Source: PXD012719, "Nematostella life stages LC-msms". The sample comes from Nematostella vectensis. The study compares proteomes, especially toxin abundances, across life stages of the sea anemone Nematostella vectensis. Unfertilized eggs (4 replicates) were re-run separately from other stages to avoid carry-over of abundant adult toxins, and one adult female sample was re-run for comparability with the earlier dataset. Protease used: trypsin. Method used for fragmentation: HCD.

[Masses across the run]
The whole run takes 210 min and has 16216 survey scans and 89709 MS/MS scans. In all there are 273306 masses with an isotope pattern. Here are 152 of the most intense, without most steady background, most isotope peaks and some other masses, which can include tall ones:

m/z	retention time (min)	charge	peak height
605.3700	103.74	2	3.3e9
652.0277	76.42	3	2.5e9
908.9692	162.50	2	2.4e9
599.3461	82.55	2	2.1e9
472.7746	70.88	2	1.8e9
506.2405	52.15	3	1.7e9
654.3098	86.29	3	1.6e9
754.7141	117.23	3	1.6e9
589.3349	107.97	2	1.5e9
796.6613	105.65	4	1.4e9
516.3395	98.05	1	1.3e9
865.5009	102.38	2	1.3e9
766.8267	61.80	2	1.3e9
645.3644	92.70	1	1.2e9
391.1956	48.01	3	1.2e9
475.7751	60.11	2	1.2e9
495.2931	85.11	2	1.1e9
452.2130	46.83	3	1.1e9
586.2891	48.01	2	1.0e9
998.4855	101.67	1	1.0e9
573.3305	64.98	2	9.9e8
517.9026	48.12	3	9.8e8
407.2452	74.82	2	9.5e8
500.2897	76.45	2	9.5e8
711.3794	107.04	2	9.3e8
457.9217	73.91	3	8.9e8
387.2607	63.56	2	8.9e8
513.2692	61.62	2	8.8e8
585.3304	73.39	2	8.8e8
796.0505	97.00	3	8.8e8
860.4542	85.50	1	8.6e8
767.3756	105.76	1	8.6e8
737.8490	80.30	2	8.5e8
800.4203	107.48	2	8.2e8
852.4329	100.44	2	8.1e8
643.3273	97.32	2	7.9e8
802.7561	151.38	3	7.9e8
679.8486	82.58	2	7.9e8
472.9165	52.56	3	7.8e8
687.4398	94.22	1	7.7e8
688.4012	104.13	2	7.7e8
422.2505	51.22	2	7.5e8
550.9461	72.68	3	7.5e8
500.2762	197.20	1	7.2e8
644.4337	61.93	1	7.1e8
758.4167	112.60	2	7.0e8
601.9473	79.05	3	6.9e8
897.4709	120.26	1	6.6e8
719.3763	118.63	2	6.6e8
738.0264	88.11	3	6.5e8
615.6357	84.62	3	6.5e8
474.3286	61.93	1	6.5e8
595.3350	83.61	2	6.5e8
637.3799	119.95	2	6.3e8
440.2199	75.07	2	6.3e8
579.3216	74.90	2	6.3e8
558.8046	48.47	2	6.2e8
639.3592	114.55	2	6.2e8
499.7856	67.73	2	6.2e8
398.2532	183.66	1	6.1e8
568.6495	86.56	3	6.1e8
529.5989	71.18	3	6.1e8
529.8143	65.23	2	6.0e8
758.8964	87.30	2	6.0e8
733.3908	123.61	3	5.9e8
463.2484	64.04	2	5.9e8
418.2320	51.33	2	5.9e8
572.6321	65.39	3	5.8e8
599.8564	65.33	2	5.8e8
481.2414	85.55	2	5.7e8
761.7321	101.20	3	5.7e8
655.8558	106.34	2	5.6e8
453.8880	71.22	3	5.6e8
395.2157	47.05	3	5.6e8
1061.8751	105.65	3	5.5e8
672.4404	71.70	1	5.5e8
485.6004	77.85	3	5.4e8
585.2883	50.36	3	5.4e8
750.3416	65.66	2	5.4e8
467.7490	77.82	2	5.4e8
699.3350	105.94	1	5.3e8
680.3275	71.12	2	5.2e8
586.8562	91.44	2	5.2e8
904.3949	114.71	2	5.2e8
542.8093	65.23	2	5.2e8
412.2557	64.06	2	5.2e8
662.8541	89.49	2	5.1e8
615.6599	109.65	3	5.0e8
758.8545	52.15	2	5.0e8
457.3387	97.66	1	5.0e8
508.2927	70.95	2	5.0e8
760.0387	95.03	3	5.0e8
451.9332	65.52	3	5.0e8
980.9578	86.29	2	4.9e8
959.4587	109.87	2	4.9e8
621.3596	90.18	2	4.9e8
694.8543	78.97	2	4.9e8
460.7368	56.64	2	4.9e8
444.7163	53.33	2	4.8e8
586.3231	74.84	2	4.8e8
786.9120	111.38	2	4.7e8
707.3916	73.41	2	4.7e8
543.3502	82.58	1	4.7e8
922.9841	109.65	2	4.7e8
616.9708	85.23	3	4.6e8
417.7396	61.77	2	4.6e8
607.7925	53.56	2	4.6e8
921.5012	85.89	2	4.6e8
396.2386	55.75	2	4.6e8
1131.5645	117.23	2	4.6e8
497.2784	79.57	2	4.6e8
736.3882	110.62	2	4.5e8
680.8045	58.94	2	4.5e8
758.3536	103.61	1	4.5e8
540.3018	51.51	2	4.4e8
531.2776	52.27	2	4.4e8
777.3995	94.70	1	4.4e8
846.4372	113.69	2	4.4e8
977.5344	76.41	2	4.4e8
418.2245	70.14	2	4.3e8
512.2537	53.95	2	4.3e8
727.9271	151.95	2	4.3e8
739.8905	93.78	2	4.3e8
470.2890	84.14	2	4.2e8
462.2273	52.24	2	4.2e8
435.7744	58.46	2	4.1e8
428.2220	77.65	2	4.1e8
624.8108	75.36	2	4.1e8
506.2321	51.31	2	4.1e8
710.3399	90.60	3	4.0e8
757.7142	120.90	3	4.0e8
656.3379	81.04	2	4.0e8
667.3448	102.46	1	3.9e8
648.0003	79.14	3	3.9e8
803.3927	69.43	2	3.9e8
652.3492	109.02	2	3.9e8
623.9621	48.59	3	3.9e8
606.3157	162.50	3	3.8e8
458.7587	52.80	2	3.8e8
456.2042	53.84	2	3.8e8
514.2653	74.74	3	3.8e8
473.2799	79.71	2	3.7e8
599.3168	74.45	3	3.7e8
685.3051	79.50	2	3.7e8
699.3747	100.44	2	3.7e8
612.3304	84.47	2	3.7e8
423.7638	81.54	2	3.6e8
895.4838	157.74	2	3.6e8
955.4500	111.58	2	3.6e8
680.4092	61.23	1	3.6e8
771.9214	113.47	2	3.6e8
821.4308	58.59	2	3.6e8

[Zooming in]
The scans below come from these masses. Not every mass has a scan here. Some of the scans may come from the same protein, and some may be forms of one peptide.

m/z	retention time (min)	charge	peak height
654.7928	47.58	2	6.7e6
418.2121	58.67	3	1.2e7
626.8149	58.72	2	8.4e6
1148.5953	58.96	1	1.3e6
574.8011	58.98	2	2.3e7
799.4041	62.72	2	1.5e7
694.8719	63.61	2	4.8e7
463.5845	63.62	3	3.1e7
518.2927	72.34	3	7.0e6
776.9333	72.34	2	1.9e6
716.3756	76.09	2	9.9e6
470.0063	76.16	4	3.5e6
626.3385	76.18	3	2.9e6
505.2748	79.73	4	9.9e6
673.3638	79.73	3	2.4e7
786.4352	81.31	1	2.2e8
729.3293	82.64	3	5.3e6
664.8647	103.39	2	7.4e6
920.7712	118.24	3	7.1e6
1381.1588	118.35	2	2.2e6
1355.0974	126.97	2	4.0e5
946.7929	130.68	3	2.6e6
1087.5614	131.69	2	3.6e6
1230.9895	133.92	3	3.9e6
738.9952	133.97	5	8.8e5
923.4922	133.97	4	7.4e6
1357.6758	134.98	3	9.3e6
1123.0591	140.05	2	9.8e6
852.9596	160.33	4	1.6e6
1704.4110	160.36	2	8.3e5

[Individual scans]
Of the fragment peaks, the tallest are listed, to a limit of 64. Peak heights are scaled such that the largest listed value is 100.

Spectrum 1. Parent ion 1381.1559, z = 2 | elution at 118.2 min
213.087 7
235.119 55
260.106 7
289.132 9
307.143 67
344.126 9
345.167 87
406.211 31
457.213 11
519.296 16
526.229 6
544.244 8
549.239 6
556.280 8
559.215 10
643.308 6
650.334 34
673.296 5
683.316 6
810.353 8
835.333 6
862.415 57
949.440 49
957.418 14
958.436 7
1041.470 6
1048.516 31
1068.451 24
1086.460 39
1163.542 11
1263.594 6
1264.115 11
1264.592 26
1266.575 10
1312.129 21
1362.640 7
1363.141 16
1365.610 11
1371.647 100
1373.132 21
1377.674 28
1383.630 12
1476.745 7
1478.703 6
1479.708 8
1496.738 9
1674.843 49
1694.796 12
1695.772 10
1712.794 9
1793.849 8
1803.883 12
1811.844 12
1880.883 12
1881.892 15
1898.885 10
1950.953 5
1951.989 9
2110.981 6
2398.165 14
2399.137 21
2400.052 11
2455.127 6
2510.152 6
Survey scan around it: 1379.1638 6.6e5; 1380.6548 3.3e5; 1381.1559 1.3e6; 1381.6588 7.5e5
Peak labels: 307.143 y2 | 406.211 y3 | 519.296 y4 | 650.334 y5 | 862.415 y7 | 949.440 y8 | 1048.516 y9 | 1163.542 y10 | 1264.592 y11 | 1377.674 y12 | 1476.745 y13 | 1674.843 y15 | 1803.883 y16 | 1950.953 y17 | 1263.594 y22^2+ | 1312.129 y23^2+ | 235.119 b2 | 549.239 b5 | 810.353 b7 | 957.418 b8 | 1086.460 b9 | 1383.630 b12 | 1712.794 b15 | 1811.844 b16 | 1898.885 b17 | 2110.981 b19 | 289.132 y2-18 | 345.167 b3-18 | 1068.451 b9-18 | 1365.610 b12-18 | 683.316 b12-18^2+ | 1478.703 b13-18 | 1694.796 b15-18 | 1695.772 b15-17 | 1793.849 b16-18 | 1880.883 b17-18 | 1371.647 parent-18^2+ | 213.087 internal-PD | 260.106 internal-VC[+57.0215] | 344.126 internal-PDM | 457.213 internal-PDML | 526.229 internal-PQGEN | 556.280 internal-PDMLV | 673.296 internal-PQGENF | 1479.708 b13-18 M+1 | 1881.892 b17-18 M+1
ID: HPQGENFFEPTVLTDVSPDMLVC[+57.0215]K as its M+1 isotope (99%)

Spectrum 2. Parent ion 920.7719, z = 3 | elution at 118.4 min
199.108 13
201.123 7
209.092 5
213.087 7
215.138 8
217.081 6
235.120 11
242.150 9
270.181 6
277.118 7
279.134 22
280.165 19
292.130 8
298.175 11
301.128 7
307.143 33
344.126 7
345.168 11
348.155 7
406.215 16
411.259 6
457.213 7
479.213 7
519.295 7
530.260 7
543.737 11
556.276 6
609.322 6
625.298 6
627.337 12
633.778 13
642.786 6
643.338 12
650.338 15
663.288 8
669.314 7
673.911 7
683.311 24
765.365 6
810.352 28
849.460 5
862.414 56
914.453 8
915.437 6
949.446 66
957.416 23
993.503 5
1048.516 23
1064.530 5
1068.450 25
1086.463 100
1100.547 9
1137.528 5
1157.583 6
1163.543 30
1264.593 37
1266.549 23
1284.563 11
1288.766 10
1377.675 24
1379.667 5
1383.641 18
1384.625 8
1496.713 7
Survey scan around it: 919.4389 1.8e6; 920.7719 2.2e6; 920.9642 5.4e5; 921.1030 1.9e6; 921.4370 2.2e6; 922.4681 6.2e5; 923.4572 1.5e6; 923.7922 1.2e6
Peak labels: 307.143 y2 | 406.215 y3 | 519.295 y4 | 650.338 y5 | 765.365 y6 | 862.414 y7 | 949.446 y8 | 1048.516 y9 | 1163.543 y10 | 1264.593 y11 | 1377.675 y12 | 235.120 b2 | 663.288 b6 | 810.352 b7 | 957.416 b8 | 479.213 b8^2+ | 1086.463 b9 | 543.737 b9^2+ | 1284.563 b11 | 642.786 b11^2+ | 1383.641 b12 | 1496.713 b13 | 345.168 b3-18 | 1068.450 b9-18 | 1266.549 b11-18 | 633.778 b11-18^2+ | 683.311 b12-18^2+ | 199.108 internal-PT | 201.123 internal-TV | 213.087 internal-PD | 215.138 internal-LT | 217.081 internal-TD | 277.118 internal-FE | 280.165 internal-PTV-18 | 298.175 internal-PTV | 344.126 internal-PDM | 411.259 internal-PTVL | 457.213 internal-PDML | 556.276 internal-PDMLV | 627.337 internal-PTVLTD
ID: HPQGENFFEPTVLTDVSPDMLVC[+57.0215]K (99%)

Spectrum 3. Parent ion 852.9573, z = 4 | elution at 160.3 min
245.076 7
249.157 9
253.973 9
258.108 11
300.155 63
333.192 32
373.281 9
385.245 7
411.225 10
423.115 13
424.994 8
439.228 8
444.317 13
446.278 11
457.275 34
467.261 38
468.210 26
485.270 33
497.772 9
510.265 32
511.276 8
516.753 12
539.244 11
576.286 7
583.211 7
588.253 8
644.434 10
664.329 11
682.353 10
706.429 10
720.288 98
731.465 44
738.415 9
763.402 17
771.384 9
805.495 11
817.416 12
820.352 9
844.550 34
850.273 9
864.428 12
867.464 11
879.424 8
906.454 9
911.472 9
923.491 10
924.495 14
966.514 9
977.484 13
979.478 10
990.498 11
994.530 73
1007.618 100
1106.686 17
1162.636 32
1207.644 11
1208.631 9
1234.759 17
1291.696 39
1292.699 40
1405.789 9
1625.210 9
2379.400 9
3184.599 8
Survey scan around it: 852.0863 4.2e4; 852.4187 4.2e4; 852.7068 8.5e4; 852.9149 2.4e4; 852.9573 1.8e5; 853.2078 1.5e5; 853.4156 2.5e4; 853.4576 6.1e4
Peak labels: 373.281 y3 | 444.317 y4 | 644.434 y6 | 731.465 y7 | 844.550 y8 | 1007.618 y9 | 1106.686 y10 | 485.270 b6 | 738.415 b9 | 923.491 b11 | 994.530 b12 | 467.261 b6-18 | 457.275 a6 | 385.245 internal-SLAL | 411.225 internal-PVVD | 439.228 internal-PGVGQ | 468.210 internal-PPSDA | 510.265 internal-PGVGQA | 924.495 b11 M+1
ID: LGSGGIPGVGQAPPSDAPVVDTAEQVYISSLALLK as its M+2 isotope (85%)

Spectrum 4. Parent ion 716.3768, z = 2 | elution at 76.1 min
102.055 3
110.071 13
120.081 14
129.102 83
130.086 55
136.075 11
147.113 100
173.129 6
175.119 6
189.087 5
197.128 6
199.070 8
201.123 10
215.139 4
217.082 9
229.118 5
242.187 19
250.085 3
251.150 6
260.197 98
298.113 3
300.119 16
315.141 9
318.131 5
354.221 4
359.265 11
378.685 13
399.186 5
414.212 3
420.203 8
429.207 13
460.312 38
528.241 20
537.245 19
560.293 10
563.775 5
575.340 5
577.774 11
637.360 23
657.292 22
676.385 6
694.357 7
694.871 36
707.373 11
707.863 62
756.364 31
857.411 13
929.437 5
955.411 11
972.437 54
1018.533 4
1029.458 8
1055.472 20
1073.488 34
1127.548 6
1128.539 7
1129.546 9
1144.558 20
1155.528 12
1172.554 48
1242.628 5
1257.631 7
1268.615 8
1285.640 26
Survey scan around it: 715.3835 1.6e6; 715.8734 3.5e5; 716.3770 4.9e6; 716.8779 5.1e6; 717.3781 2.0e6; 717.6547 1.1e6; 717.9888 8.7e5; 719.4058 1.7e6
Peak labels: 147.113 y1 | 260.197 y2 | 359.265 y3 | 460.312 y4 | 575.340 y5 | 676.385 y6 | 1018.533 y9 | 637.360 y11^2+ | 315.141 b2 | 414.212 b3 | 657.292 b5 | 756.364 b6 | 378.685 b6^2+ | 857.411 b7 | 429.207 b7^2+ | 972.437 b8 | 1073.488 b9 | 537.245 b9^2+ | 1172.554 b10 | 1285.640 b11 | 129.102 y1-18 | 130.086 y1-17 | 242.187 y2-18 | 298.113 b2-17 | 420.203 b7-18^2+ | 955.411 b8-17 | 1055.472 b9-18 | 528.241 b9-18^2+ | 1155.528 b10-17 | 577.774 b10-18^2+ | 1268.615 b11-17 | 1144.558 a10 | 707.373 parent-18^2+ | 707.863 parent-17^2+ | 173.129 internal-VT-28 | 189.087 internal-TD-28 | 199.070 internal-TD-18 | 201.123 internal-VT | 217.082 internal-TD | 229.118 internal-EV | 300.119 internal-TDT-18 | 318.131 internal-TDT | 102.055 immonium E
ID: [+43.0058]-DRVNEVTDTVLK (65%)

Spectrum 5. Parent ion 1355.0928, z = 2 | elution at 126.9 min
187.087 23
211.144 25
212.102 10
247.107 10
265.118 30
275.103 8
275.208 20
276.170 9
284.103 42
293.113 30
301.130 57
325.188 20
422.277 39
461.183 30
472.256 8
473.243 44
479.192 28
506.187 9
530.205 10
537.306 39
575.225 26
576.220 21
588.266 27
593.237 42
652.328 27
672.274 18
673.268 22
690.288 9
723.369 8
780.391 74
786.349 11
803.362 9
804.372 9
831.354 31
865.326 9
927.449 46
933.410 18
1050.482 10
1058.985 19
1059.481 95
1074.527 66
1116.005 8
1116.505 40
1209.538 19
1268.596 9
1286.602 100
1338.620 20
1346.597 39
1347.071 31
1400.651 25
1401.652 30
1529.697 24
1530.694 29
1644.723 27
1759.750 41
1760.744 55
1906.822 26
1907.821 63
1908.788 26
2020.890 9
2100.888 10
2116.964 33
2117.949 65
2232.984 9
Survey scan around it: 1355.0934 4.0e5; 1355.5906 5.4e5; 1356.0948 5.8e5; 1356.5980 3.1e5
Peak labels: 275.208 y2 | 422.277 y3 | 537.306 y4 | 652.328 y5 | 723.369 y6 | 780.391 y7 | 927.449 y8 | 1074.527 y9 | 1286.602 y11 | 1400.651 y12 | 1529.697 y13 | 1644.723 y14 | 1759.750 y15 | 1906.822 y16 | 2116.964 y18 | 1058.985 y18^2+ | 1116.005 y19^2+ | 293.113 b2 | 479.192 b3 | 593.237 b4 | 690.288 b5 | 803.362 b6 | 1268.596 y11-18 | 1050.482 y18-17^2+ | 275.103 b2-18 | 461.183 b3-18 | 575.225 b4-18 | 576.220 b4-17 | 672.274 b5-18 | 673.268 b5-17 | 786.349 b6-17 | 933.410 b7-17 | 265.118 a2 | 1346.597 parent-17^2+ | 211.144 internal-PL | 212.102 internal-NP | 276.170 internal-FK | 301.130 internal-WN | 325.188 internal-NPL | 472.256 internal-NPLF | 473.243 internal-PLFD | 588.266 internal-PLFDD | 804.372 b6 M+1 | 1401.652 y12 M+1 | 1530.694 y13 M+1 | 1760.744 y15 M+1
ID: EYWNPLFDDENPDFFGADDFKK (99%)

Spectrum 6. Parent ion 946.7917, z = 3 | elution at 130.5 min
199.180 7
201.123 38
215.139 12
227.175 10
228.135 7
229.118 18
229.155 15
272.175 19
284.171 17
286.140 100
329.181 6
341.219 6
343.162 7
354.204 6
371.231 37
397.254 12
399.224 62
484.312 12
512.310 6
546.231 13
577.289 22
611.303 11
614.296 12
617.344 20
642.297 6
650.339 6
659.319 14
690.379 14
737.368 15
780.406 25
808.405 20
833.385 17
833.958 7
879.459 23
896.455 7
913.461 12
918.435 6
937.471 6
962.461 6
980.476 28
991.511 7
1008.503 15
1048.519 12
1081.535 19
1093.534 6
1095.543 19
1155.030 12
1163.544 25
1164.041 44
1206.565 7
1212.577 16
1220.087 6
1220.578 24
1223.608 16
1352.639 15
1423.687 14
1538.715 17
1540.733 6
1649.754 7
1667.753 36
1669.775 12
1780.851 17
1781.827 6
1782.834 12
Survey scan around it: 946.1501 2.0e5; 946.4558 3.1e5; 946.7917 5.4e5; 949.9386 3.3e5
Peak labels: 284.171 y2 | 397.254 y3 | 617.344 y5 | 780.406 y6 | 879.459 y7 | 1008.503 y8 | 1095.543 y9 | 1223.608 y10 | 1352.639 y11 | 1423.687 y12 | 1538.715 y13 | 1667.753 y14 | 1780.851 y15 | 1163.544 y20^2+ | 1220.087 y21^2+ | 286.140 b3 | 399.224 b4 | 512.310 b5 | 1206.565 y10-17 | 1649.754 y14-18 | 1155.030 y20-17^2+ | 371.231 a4 | 484.312 a5 | 199.180 internal-IL-28 | 201.123 internal-ID-28 | 227.175 internal-IL | 228.135 internal-NL | 229.118 internal-ID | 329.181 internal-TNL | 341.219 internal-NLI | 1164.041 y20^2+ M+1 | 1220.578 y21^2+ M+1
ID: GIDILGC[+57.0215]TNLIEDAEQSEVYGYLHK as its M+1 isotope (65%); or GIDILGC[+57.0215]TN[+0.9840]LIEDAEQSEVYGYLHK (20%)

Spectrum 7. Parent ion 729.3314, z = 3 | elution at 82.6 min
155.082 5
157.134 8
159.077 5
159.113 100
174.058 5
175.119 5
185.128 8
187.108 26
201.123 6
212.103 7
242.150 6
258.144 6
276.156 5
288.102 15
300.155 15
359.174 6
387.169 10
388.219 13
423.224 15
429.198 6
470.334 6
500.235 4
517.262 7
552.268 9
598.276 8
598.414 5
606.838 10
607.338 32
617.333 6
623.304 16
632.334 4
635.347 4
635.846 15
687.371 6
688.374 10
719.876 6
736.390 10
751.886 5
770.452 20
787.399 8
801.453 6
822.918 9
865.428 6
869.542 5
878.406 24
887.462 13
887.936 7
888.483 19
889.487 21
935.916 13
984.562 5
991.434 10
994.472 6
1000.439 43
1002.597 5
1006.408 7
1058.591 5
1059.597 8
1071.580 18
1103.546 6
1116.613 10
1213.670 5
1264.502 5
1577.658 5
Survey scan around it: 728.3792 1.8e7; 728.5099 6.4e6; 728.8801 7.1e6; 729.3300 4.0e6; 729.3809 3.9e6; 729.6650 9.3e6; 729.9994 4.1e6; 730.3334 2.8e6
Peak labels: 276.156 y2 | 423.224 y3 | 552.268 y4 | 623.304 y5 | 736.390 y6 | 865.428 y7 | 994.472 y8 | 878.406 y14^2+ | 935.916 y15^2+ | 1000.439 y16^2+ | 187.108 b2 | 258.144 y2-18 | 991.434 y16-18^2+ | 159.113 a2
ID: SVEDERPYTDEELAEFEK (99%)

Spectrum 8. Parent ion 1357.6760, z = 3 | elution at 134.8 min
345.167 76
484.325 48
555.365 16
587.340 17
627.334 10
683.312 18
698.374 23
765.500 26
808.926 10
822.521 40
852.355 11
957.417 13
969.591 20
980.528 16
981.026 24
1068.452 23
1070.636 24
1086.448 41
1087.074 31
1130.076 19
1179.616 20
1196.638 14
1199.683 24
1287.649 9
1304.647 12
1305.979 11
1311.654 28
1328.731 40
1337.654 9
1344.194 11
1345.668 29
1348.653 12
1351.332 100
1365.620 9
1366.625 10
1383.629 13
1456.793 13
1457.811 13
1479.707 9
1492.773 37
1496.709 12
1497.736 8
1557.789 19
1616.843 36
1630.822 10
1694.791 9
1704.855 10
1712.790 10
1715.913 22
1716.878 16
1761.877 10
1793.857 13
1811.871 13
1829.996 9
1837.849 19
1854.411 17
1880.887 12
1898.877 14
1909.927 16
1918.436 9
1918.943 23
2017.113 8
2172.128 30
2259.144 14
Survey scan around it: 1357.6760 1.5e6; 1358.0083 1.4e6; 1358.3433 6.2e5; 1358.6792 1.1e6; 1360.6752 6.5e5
Peak labels: 484.325 y4 | 555.365 y5 | 765.500 y7 | 822.521 y8 | 969.591 y9 | 1070.636 y10 | 1199.683 y11 | 1328.731 y12 | 1456.793 y13 | 1616.843 y14 | 808.926 y14^2+ | 1715.913 y15 | 980.528 y17^2+ | 2172.128 y19 | 2259.144 y20 | 1130.076 y20^2+ | 1179.616 y21^2+ | 1287.649 y23^2+ | 1344.194 y24^2+ | 1492.773 y27^2+ | 1630.822 y29^2+ | 1854.411 y33^2+ | 1918.436 y34^2+ | 1311.654 y35^3+ | 957.417 b8 | 1086.448 b9 | 1383.629 b12 | 1496.709 b13 | 1712.790 b15 | 1811.871 b16 | 1898.877 b17 | 1793.857 b32^2+ | 1909.927 y34-17^2+ | 345.167 b3-18 | 1068.452 b9-18 | 1365.620 b12-18 | 1366.625 b12-17 | 683.312 b12-18^2+ | 1479.707 b13-17 | 1694.791 b15-18 | 1880.887 b17-18 | 1351.332 parent-18^3+ | 627.334 internal-PTVLTD | 981.026 y17^2+ M+1 | 1918.943 y34^2+ M+1
ID: HPQGENFFEPTVLTDVSPDMLVC[+57.0215]KEETFGPLAPLVR as its M+1 isotope (99%)

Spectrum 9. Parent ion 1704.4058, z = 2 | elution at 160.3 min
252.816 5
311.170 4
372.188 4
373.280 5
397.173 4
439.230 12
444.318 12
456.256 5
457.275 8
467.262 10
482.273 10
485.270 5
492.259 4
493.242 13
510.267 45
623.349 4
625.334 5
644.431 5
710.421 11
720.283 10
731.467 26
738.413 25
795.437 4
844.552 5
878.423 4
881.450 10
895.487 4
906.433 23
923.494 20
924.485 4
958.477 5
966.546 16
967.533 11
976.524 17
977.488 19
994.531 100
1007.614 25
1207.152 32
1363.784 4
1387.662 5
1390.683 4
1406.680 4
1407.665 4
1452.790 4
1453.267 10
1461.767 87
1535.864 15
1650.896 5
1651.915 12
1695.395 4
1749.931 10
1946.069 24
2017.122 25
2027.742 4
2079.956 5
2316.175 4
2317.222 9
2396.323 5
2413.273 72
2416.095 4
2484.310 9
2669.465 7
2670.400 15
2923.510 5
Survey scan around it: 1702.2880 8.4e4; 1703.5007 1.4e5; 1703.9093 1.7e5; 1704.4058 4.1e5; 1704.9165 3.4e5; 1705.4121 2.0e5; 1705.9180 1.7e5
Peak labels: 373.280 y3 | 444.318 y4 | 644.431 y6 | 731.467 y7 | 844.552 y8 | 1007.614 y9 | 1363.784 y12 | 1535.864 y14 | 1650.896 y15 | 1946.069 y18 | 2017.122 y19 | 2413.273 y23 | 1207.152 y23^2+ | 2484.310 y24 | 1461.767 y29^2+ | 372.188 b5 | 485.270 b6 | 738.413 b9 | 795.437 b10 | 923.494 b11 | 994.531 b12 | 1390.683 b16 | 1452.790 y29-18^2+ | 1453.267 y29-17^2+ | 467.262 b6-18 | 976.524 b12-18 | 977.488 b12-17 | 457.275 a6 | 710.421 a9 | 1695.395 parent-17^2+ | 311.170 internal-PGVG | 397.173 internal-PPSD | 439.230 internal-PGVGQ | 510.267 internal-PGVGQA
ID: LGSGGIPGVGQAPPSDAPVVDTAEQVYISSLALLK as its M+1 isotope (99%)

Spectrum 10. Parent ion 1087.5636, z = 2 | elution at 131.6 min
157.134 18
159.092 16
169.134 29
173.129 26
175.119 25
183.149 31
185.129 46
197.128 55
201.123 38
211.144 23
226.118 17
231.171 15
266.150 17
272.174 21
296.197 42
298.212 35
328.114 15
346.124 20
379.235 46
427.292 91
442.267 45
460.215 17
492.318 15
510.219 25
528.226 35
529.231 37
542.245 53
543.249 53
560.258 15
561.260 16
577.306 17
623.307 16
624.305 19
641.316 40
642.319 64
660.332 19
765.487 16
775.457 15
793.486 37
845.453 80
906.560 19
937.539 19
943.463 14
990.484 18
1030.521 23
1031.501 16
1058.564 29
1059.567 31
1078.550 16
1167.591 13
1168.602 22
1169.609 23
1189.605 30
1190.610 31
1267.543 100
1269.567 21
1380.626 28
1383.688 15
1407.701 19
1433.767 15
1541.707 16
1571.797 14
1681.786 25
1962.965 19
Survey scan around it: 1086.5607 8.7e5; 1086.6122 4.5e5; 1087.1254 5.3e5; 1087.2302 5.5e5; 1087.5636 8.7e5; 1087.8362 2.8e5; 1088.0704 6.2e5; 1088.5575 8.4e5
Peak labels: 175.119 y1 | 1267.543 y10 | 1380.626 y11 | 1681.786 y14 | 1962.965 y17 | 1030.521 y18^2+ | 211.144 b2 | 379.235 b4 | 492.318 b5 | 793.486 b8 | 906.560 b9 | 183.149 a2 | 765.487 a8 | 1078.550 parent-17^2+ | 266.150 internal-PPA
ID: LPPALSTILPPMYSC[+57.0215]LEDR as its M+1 isotope (85%)

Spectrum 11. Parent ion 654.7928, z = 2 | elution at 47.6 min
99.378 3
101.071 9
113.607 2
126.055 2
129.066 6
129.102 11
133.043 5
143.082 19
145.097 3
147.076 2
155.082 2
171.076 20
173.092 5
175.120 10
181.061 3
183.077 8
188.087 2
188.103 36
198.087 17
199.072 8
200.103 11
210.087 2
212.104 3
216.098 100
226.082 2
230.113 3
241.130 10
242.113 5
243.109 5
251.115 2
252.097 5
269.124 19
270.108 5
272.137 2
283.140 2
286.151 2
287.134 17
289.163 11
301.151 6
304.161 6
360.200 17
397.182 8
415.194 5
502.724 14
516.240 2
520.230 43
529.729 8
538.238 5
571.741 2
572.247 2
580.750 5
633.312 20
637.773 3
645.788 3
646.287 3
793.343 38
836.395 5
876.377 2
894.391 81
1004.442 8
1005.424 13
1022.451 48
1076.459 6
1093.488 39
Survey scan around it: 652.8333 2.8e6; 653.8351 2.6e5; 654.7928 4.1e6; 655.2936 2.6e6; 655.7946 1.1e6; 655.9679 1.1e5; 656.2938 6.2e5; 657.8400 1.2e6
Peak labels: 175.120 y1 | 289.163 y2 | 360.200 y3 | 520.230 y4 | 633.312 y5 | 793.343 y6 | 894.391 y7 | 1022.451 y8 | 1093.488 y9 | 216.098 b2 | 287.134 b3 | 415.194 b4 | 516.240 b5 | 272.137 y2-17 | 876.377 y7-18 | 1004.442 y8-18 | 1005.424 y8-17 | 502.724 y8-18^2+ | 1076.459 y9-17 | 538.238 y9-18^2+ | 198.087 b2-18 | 199.072 b2-17 | 269.124 b3-18 | 270.108 b3-17 | 188.103 a2 | 645.788 parent-18^2+ | 646.287 parent-17^2+ | 145.097 internal-TA-28 | 155.082 internal-TA-18 | 173.092 internal-TA | 200.103 internal-AQ | 212.104 internal-QT-18 | 230.113 internal-QT | 283.140 internal-TAQ-18 | 301.151 internal-TAQ | 101.071 immonium Q | 133.043 immonium C(cam)
ID: NTAQTC[+57.0215]IC[+57.0215]ANR (99%)

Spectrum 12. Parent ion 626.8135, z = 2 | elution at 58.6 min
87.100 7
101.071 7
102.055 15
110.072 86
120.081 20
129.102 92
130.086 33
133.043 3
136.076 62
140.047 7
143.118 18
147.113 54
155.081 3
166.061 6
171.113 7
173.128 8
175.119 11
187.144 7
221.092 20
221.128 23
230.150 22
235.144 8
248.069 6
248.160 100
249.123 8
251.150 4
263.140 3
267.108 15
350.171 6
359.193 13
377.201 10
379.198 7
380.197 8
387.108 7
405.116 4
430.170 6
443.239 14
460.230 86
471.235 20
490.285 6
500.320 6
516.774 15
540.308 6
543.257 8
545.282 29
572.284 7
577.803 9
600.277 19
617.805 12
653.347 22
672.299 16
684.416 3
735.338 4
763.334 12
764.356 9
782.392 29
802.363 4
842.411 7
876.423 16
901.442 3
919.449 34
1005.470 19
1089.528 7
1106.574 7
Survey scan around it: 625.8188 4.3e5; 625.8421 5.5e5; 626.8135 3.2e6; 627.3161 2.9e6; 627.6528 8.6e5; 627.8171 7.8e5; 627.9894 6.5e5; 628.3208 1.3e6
Peak labels: 147.113 y1 | 248.160 y2 | 377.201 y3 | 490.285 y4 | 653.347 y5 | 782.392 y6 | 919.449 y7 | 460.230 y7^2+ | 516.774 y8^2+ | 545.282 y9^2+ | 221.092 b2 | 471.235 b4 | 600.277 b5 | 763.334 b6 | 876.423 b7 | 1005.470 b8 | 129.102 y1-18 | 130.086 y1-17 | 230.150 y2-18 | 359.193 y3-18 | 901.442 y7-18 | 443.239 a4 | 572.284 a5 | 617.805 parent-18^2+ | 143.118 internal-GI-28 | 171.113 internal-GI | 251.150 internal-IH | 267.108 internal-HE | 430.170 internal-HEY | 543.257 internal-IHEY | 102.055 immonium E | 110.072 immonium H | 136.076 immonium Y
ID: YGIHEYLETK (99%)

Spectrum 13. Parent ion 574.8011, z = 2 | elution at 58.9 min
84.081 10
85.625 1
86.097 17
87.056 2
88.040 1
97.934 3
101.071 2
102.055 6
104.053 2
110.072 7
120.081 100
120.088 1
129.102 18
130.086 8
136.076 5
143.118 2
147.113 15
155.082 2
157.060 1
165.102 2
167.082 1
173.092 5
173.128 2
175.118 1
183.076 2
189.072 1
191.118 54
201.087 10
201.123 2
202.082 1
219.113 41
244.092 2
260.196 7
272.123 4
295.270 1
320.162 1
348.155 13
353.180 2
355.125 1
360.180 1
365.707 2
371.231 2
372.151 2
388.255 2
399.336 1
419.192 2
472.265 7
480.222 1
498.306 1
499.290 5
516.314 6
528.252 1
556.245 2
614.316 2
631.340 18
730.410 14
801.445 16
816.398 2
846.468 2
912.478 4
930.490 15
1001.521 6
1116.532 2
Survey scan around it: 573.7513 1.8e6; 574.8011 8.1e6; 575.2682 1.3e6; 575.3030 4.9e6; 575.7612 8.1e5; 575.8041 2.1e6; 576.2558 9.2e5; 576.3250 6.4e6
Peak labels: 147.113 y1 | 260.196 y2 | 388.255 y3 | 516.314 y4 | 631.340 y5 | 730.410 y6 | 365.707 y6^2+ | 801.445 y7 | 930.490 y8 | 1001.521 y9 | 219.113 b2 | 348.155 b3 | 419.192 b4 | 129.102 y1-18 | 130.086 y1-17 | 371.231 y3-17 | 498.306 y4-18 | 499.290 y4-17 | 614.316 y5-17 | 912.478 y8-18 | 191.118 a2 | 320.162 a3 | 173.092 internal-AE-28 | 183.076 internal-AE-18 | 201.087 internal-AE | 244.092 internal-DQ | 272.123 internal-AEA | 372.151 internal-DQQ | 84.081 immonium K-17 | 86.097 immonium L/I | 88.040 immonium D | 101.071 immonium Q | 102.055 immonium E | 120.081 immonium F
ID: FAEAVDQQLK (99%)

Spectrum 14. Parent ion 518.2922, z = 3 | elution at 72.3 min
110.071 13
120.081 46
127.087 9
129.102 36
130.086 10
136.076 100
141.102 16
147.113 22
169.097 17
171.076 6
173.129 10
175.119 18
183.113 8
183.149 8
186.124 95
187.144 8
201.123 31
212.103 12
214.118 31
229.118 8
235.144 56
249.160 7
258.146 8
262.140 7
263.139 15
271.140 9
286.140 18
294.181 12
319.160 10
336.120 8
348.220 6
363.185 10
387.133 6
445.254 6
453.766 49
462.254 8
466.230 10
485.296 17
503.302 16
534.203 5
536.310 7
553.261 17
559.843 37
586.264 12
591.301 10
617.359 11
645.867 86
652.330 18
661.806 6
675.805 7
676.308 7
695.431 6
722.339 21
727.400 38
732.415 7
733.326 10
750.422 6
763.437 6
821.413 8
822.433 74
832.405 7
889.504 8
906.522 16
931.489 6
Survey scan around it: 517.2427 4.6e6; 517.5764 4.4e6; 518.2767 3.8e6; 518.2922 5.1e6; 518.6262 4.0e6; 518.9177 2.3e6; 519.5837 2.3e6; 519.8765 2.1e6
Peak labels: 175.119 y1 | 485.296 y4 | 695.431 y6 | 348.220 y6^2+ | 906.522 y8 | 453.766 y8^2+ | 503.302 y9^2+ | 559.843 y10^2+ | 617.359 y11^2+ | 645.867 y12^2+ | 727.400 y13^2+ | 263.139 b2 | 889.504 y8-17 | 445.254 y8-17^2+ | 235.144 a2 | 286.140 internal-GDI | 336.120 internal-YGD | 136.076 immonium Y
ID: VYGDIVPNPIPGRR (99%)

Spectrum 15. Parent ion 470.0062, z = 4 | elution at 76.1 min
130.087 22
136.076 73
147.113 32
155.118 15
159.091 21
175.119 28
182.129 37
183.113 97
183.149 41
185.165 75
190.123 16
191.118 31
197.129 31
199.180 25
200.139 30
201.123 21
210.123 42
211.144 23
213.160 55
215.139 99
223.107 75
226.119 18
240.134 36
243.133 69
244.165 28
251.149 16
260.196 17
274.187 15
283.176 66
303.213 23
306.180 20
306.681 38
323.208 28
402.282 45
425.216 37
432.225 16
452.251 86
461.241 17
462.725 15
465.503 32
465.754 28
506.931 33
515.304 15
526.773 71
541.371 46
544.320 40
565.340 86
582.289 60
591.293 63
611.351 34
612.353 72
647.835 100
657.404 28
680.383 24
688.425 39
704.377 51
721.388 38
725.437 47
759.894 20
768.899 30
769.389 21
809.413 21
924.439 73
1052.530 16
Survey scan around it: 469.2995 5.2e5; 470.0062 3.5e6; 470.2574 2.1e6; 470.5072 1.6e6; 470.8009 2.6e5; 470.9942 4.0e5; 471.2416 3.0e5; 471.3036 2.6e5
Peak labels: 147.113 y1 | 303.213 y2 | 402.282 y3 | 565.340 y4 | 283.176 y4^2+ | 809.413 y6 | 924.439 y7 | 462.725 y7^2+ | 1052.530 y8 | 526.773 y8^2+ | 591.293 y9^2+ | 647.835 y10^2+ | 432.225 y10^3+ | 704.377 y11^2+ | 768.899 y12^2+ | 130.087 y1-17 | 582.289 y9-18^2+ | 759.894 y12-18^2+ | 210.123 b2-18 | 323.208 b3-18 | 452.251 b4-18 | 200.139 a2 | 465.503 parent-18^4+ | 465.754 parent-17^4+ | 185.165 internal-VI-28 | 213.160 internal-VI | 215.139 internal-IE-28 | 243.133 internal-IE | 136.076 immonium Y
ID: QVIEILEKDEDYVRK (99%)

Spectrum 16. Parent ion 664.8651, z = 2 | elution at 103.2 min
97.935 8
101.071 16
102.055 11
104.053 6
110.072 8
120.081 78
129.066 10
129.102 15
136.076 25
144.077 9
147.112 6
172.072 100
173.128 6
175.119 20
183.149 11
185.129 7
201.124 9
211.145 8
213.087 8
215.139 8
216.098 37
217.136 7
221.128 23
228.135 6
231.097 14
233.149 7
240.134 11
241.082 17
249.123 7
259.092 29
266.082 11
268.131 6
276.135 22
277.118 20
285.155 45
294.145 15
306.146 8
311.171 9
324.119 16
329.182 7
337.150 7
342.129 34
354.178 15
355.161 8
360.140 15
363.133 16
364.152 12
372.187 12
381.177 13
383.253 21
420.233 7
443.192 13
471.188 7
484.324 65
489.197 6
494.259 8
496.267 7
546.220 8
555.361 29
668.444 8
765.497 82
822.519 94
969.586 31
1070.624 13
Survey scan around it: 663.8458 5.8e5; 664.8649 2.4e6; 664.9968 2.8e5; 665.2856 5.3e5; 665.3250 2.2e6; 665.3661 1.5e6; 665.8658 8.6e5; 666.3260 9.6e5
Peak labels: 175.119 y1 | 484.324 y4 | 555.361 y5 | 668.444 y6 | 765.497 y7 | 383.253 y7^2+ | 822.519 y8 | 969.586 y9 | 259.092 b2 | 360.140 b3 | 241.082 b2-18 | 342.129 b3-18 | 489.197 b4-18 | 546.220 b5-18 | 102.055 a1 | 231.097 a2 | 183.149 internal-PL-28 | 185.129 internal-LA | 211.145 internal-PL | 221.128 internal-TF-28 | 249.123 internal-TF | 306.146 internal-TFG | 120.081 immonium F
ID: EETFGPLAPLVR (99%)

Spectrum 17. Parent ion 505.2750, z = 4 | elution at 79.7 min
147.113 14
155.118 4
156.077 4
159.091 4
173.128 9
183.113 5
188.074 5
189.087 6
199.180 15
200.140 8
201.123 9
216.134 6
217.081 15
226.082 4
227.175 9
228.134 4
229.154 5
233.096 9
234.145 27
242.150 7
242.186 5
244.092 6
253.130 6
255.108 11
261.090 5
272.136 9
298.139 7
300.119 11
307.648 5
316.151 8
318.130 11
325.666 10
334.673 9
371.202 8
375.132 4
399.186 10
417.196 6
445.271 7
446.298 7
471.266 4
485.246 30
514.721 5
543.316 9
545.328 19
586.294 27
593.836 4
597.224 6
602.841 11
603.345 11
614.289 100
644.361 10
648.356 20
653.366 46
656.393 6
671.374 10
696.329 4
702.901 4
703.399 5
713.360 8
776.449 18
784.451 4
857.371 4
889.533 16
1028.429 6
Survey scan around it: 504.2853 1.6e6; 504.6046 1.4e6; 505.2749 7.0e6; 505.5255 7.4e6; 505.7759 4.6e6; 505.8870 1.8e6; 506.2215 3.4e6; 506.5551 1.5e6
Peak labels: 147.113 y1 | 234.145 y2 | 446.298 y4 | 648.356 y6 | 776.449 y7 | 889.533 y8 | 445.271 y8^2+ | 545.328 y10^2+ | 602.841 y11^2+ | 653.366 y12^2+ | 702.901 y13^2+ | 272.136 b2 | 371.202 b3 | 485.246 b4 | 614.289 b5 | 307.648 b5^2+ | 713.360 b6 | 216.134 y2-18 | 543.316 y5-18 | 593.836 y11-18^2+ | 644.361 y12-18^2+ | 255.108 b2-17 | 696.329 b6-17 | 586.294 a5 | 173.128 internal-VT-28 | 183.113 internal-VT-18 | 189.087 internal-TD-28 | 201.123 internal-VT | 217.081 internal-TD | 226.082 internal-NE-18 | 242.186 internal-LK | 244.092 internal-NE | 298.139 internal-VTD-18 | 300.119 internal-TDT-18 | 316.151 internal-VTD | 318.130 internal-TDT | 417.196 internal-VTDT | 603.345 y11^2+ M+1 | 703.399 y13^2+ M+1
ID: DRVNEVTDTVLKSDLVSK (99%)

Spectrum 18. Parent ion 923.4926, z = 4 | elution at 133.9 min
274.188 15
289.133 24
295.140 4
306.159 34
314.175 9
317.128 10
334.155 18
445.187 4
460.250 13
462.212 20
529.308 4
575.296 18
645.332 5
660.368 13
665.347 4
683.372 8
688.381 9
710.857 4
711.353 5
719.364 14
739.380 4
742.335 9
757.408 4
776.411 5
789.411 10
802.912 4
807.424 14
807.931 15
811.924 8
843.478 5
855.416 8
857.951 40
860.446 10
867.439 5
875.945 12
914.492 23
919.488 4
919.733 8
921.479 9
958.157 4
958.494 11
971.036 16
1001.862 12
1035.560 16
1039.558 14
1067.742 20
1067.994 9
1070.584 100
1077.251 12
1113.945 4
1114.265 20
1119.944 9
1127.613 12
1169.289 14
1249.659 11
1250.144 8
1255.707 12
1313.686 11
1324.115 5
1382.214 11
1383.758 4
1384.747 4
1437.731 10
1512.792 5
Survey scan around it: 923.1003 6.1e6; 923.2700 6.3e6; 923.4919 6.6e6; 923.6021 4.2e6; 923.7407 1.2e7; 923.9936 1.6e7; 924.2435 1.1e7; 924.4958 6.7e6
Peak labels: 274.188 y2 | 460.250 y4 | 660.368 y6 | 789.411 y7 | 860.446 y8 | 1070.584 y10 | 1255.707 y12 | 1383.758 y13 | 1512.792 y14 | 807.424 y15^2+ | 857.951 y16^2+ | 914.492 y17^2+ | 971.036 y18^2+ | 1035.560 y19^2+ | 1127.613 y21^2+ | 921.479 y25^3+ | 1001.862 y27^3+ | 1077.251 y29^3+ | 1119.944 y30^3+ | 334.155 b2 | 462.212 b3 | 575.296 b4 | 688.381 b5 | 1437.731 b11 | 719.364 b11^2+ | 875.945 b14^2+ | 1039.558 b17^2+ | 683.372 y13-18^2+ | 445.187 b3-17 | 710.857 b11-17^2+ | 802.912 b13-17^2+ | 867.439 b14-17^2+ | 306.159 a2 | 711.353 b11-17^2+ M+1 | 807.931 y15^2+ M+1
ID: WFQLILQHQNELAELLTTEQGKPLAESLGEVR (99%)

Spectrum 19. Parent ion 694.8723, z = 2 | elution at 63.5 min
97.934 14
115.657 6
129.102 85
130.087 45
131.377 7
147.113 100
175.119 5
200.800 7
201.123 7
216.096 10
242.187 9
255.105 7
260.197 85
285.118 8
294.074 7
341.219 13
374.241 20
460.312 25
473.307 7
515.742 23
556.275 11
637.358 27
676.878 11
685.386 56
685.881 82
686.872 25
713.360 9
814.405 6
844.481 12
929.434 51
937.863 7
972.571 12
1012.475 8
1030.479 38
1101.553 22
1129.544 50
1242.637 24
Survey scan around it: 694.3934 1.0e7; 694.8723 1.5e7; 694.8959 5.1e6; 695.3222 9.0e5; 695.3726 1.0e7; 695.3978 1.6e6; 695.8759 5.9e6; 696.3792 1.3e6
Compared with scan 17, this peptide measures about 629.34 Da lighter. Recurring here: that scan's b6 and y1. Moved by the same mass: that scan's y8 to 260.197 (y2 here).
Peak labels: 147.113 y1 | 260.197 y2 | 460.312 y4 | 637.358 y11^2+ | 713.360 b6 | 814.405 b7 | 929.434 b8 | 1030.479 b9 | 515.742 b9^2+ | 1129.544 b10 | 1242.637 b11 | 129.102 y1-18 | 130.087 y1-17 | 242.187 y2-18 | 255.105 b2-17 | 1012.475 b9-18 | 556.275 b10-18^2+ | 1101.553 a10 | 201.123 internal-VT
ID: DRVNEVTDTVLK (99%)

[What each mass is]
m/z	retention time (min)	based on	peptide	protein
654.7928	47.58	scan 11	NTAQTC[+57.0215]IC[+57.0215]ANR	Succinate-semialdehyde dehydrogenase (A7RT61)
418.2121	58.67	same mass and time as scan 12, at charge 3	YGIHEYLETK	Succinate-semialdehyde dehydrogenase (A7RT61)
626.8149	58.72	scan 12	YGIHEYLETK	Succinate-semialdehyde dehydrogenase (A7RT61)
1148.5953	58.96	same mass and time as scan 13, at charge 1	FAEAVDQQLK	Succinate-semialdehyde dehydrogenase (A7RT61)
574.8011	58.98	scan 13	FAEAVDQQLK	Succinate-semialdehyde dehydrogenase (A7RT61)
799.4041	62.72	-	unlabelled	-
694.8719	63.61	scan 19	DRVNEVTDTVLK	Succinate-semialdehyde dehydrogenase (A7RT61)
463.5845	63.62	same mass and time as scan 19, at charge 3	DRVNEVTDTVLK	Succinate-semialdehyde dehydrogenase (A7RT61)
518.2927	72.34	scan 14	VYGDIVPNPIPGRR	Succinate-semialdehyde dehydrogenase (A7RT61)
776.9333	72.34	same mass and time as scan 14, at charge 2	VYGDIVPNPIPGRR	Succinate-semialdehyde dehydrogenase (A7RT61)
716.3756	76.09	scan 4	[+43.0058]-DRVNEVTDTVLK (uncertain)	Succinate-semialdehyde dehydrogenase (A7RT61), if the peptide is right
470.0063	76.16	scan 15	QVIEILEKDEDYVRK	EF-hand domain-containing protein (A7RZI2)
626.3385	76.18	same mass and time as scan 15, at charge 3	QVIEILEKDEDYVRK	EF-hand domain-containing protein (A7RZI2)
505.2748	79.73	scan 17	DRVNEVTDTVLKSDLVSK	Succinate-semialdehyde dehydrogenase (A7RT61)
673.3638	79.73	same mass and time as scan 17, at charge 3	DRVNEVTDTVLKSDLVSK	Succinate-semialdehyde dehydrogenase (A7RT61)
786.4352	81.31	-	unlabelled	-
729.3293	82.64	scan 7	SVEDERPYTDEELAEFEK	EF-hand domain-containing protein (A7RZI2)
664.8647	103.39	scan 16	EETFGPLAPLVR	Succinate-semialdehyde dehydrogenase (A7RT61)
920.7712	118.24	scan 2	HPQGENFFEPTVLTDVSPDMLVC[+57.0215]K	Succinate-semialdehyde dehydrogenase (A7RT61)
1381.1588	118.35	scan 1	HPQGENFFEPTVLTDVSPDMLVC[+57.0215]K as its M+1 isotope	Succinate-semialdehyde dehydrogenase (A7RT61)
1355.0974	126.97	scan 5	EYWNPLFDDENPDFFGADDFKK	EF-hand domain-containing protein (A7RZI2)
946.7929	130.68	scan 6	GIDILGC[+57.0215]TNLIEDAEQSEVYGYLHK as its M+1 isotope (uncertain)	TOG domain-containing protein (A7RZB8)
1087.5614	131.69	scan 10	LPPALSTILPPMYSC[+57.0215]LEDR as its M+1 isotope	TOG domain-containing protein (A7RZB8)
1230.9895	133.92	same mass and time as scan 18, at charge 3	WFQLILQHQNELAELLTTEQGKPLAESLGEVR	Succinate-semialdehyde dehydrogenase (A7RT61)
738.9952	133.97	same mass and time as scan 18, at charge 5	WFQLILQHQNELAELLTTEQGKPLAESLGEVR	Succinate-semialdehyde dehydrogenase (A7RT61)
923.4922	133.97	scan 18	WFQLILQHQNELAELLTTEQGKPLAESLGEVR	Succinate-semialdehyde dehydrogenase (A7RT61)
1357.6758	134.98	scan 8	HPQGENFFEPTVLTDVSPDMLVC[+57.0215]KEETFGPLAPLVR as its M+1 isotope	Succinate-semialdehyde dehydrogenase (A7RT61)
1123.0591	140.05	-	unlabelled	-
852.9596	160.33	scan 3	LGSGGIPGVGQAPPSDAPVVDTAEQVYISSLALLK as its M+2 isotope	26S proteasome non-ATPase regulatory subunit 14 (A7RQF7)
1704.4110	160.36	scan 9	LGSGGIPGVGQAPPSDAPVVDTAEQVYISSLALLK as its M+1 isotope	26S proteasome non-ATPase regulatory subunit 14 (A7RQF7)

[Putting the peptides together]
- Scans 1, 2, 8, 11, 12, 13, 14, 16, 17, 18 and 19: 10 peptides of Succinate-semialdehyde dehydrogenase (NEMVEDRAFT_v1g162370, A7RT61). These scans cover residues 79-110, 126-139, 214-231, 287-297, 312-321, 365-400 and 471-480 of its 491 residues. Scan 4 may belong here too.
- Scans 5, 7 and 15: 3 peptides of EF-hand domain-containing protein (NEMVEDRAFT_v1g98857, A7RZI2). These scans cover residues 50-64, 122-143 and 322-339 of its 382 residues.
- Scans 6 and 10: 2 peptides of TOG domain-containing protein (NEMVEDRAFT_v1g183698, A7RZB8). These scans cover residues 995-1013 and 1744-1768 of its 1987 residues.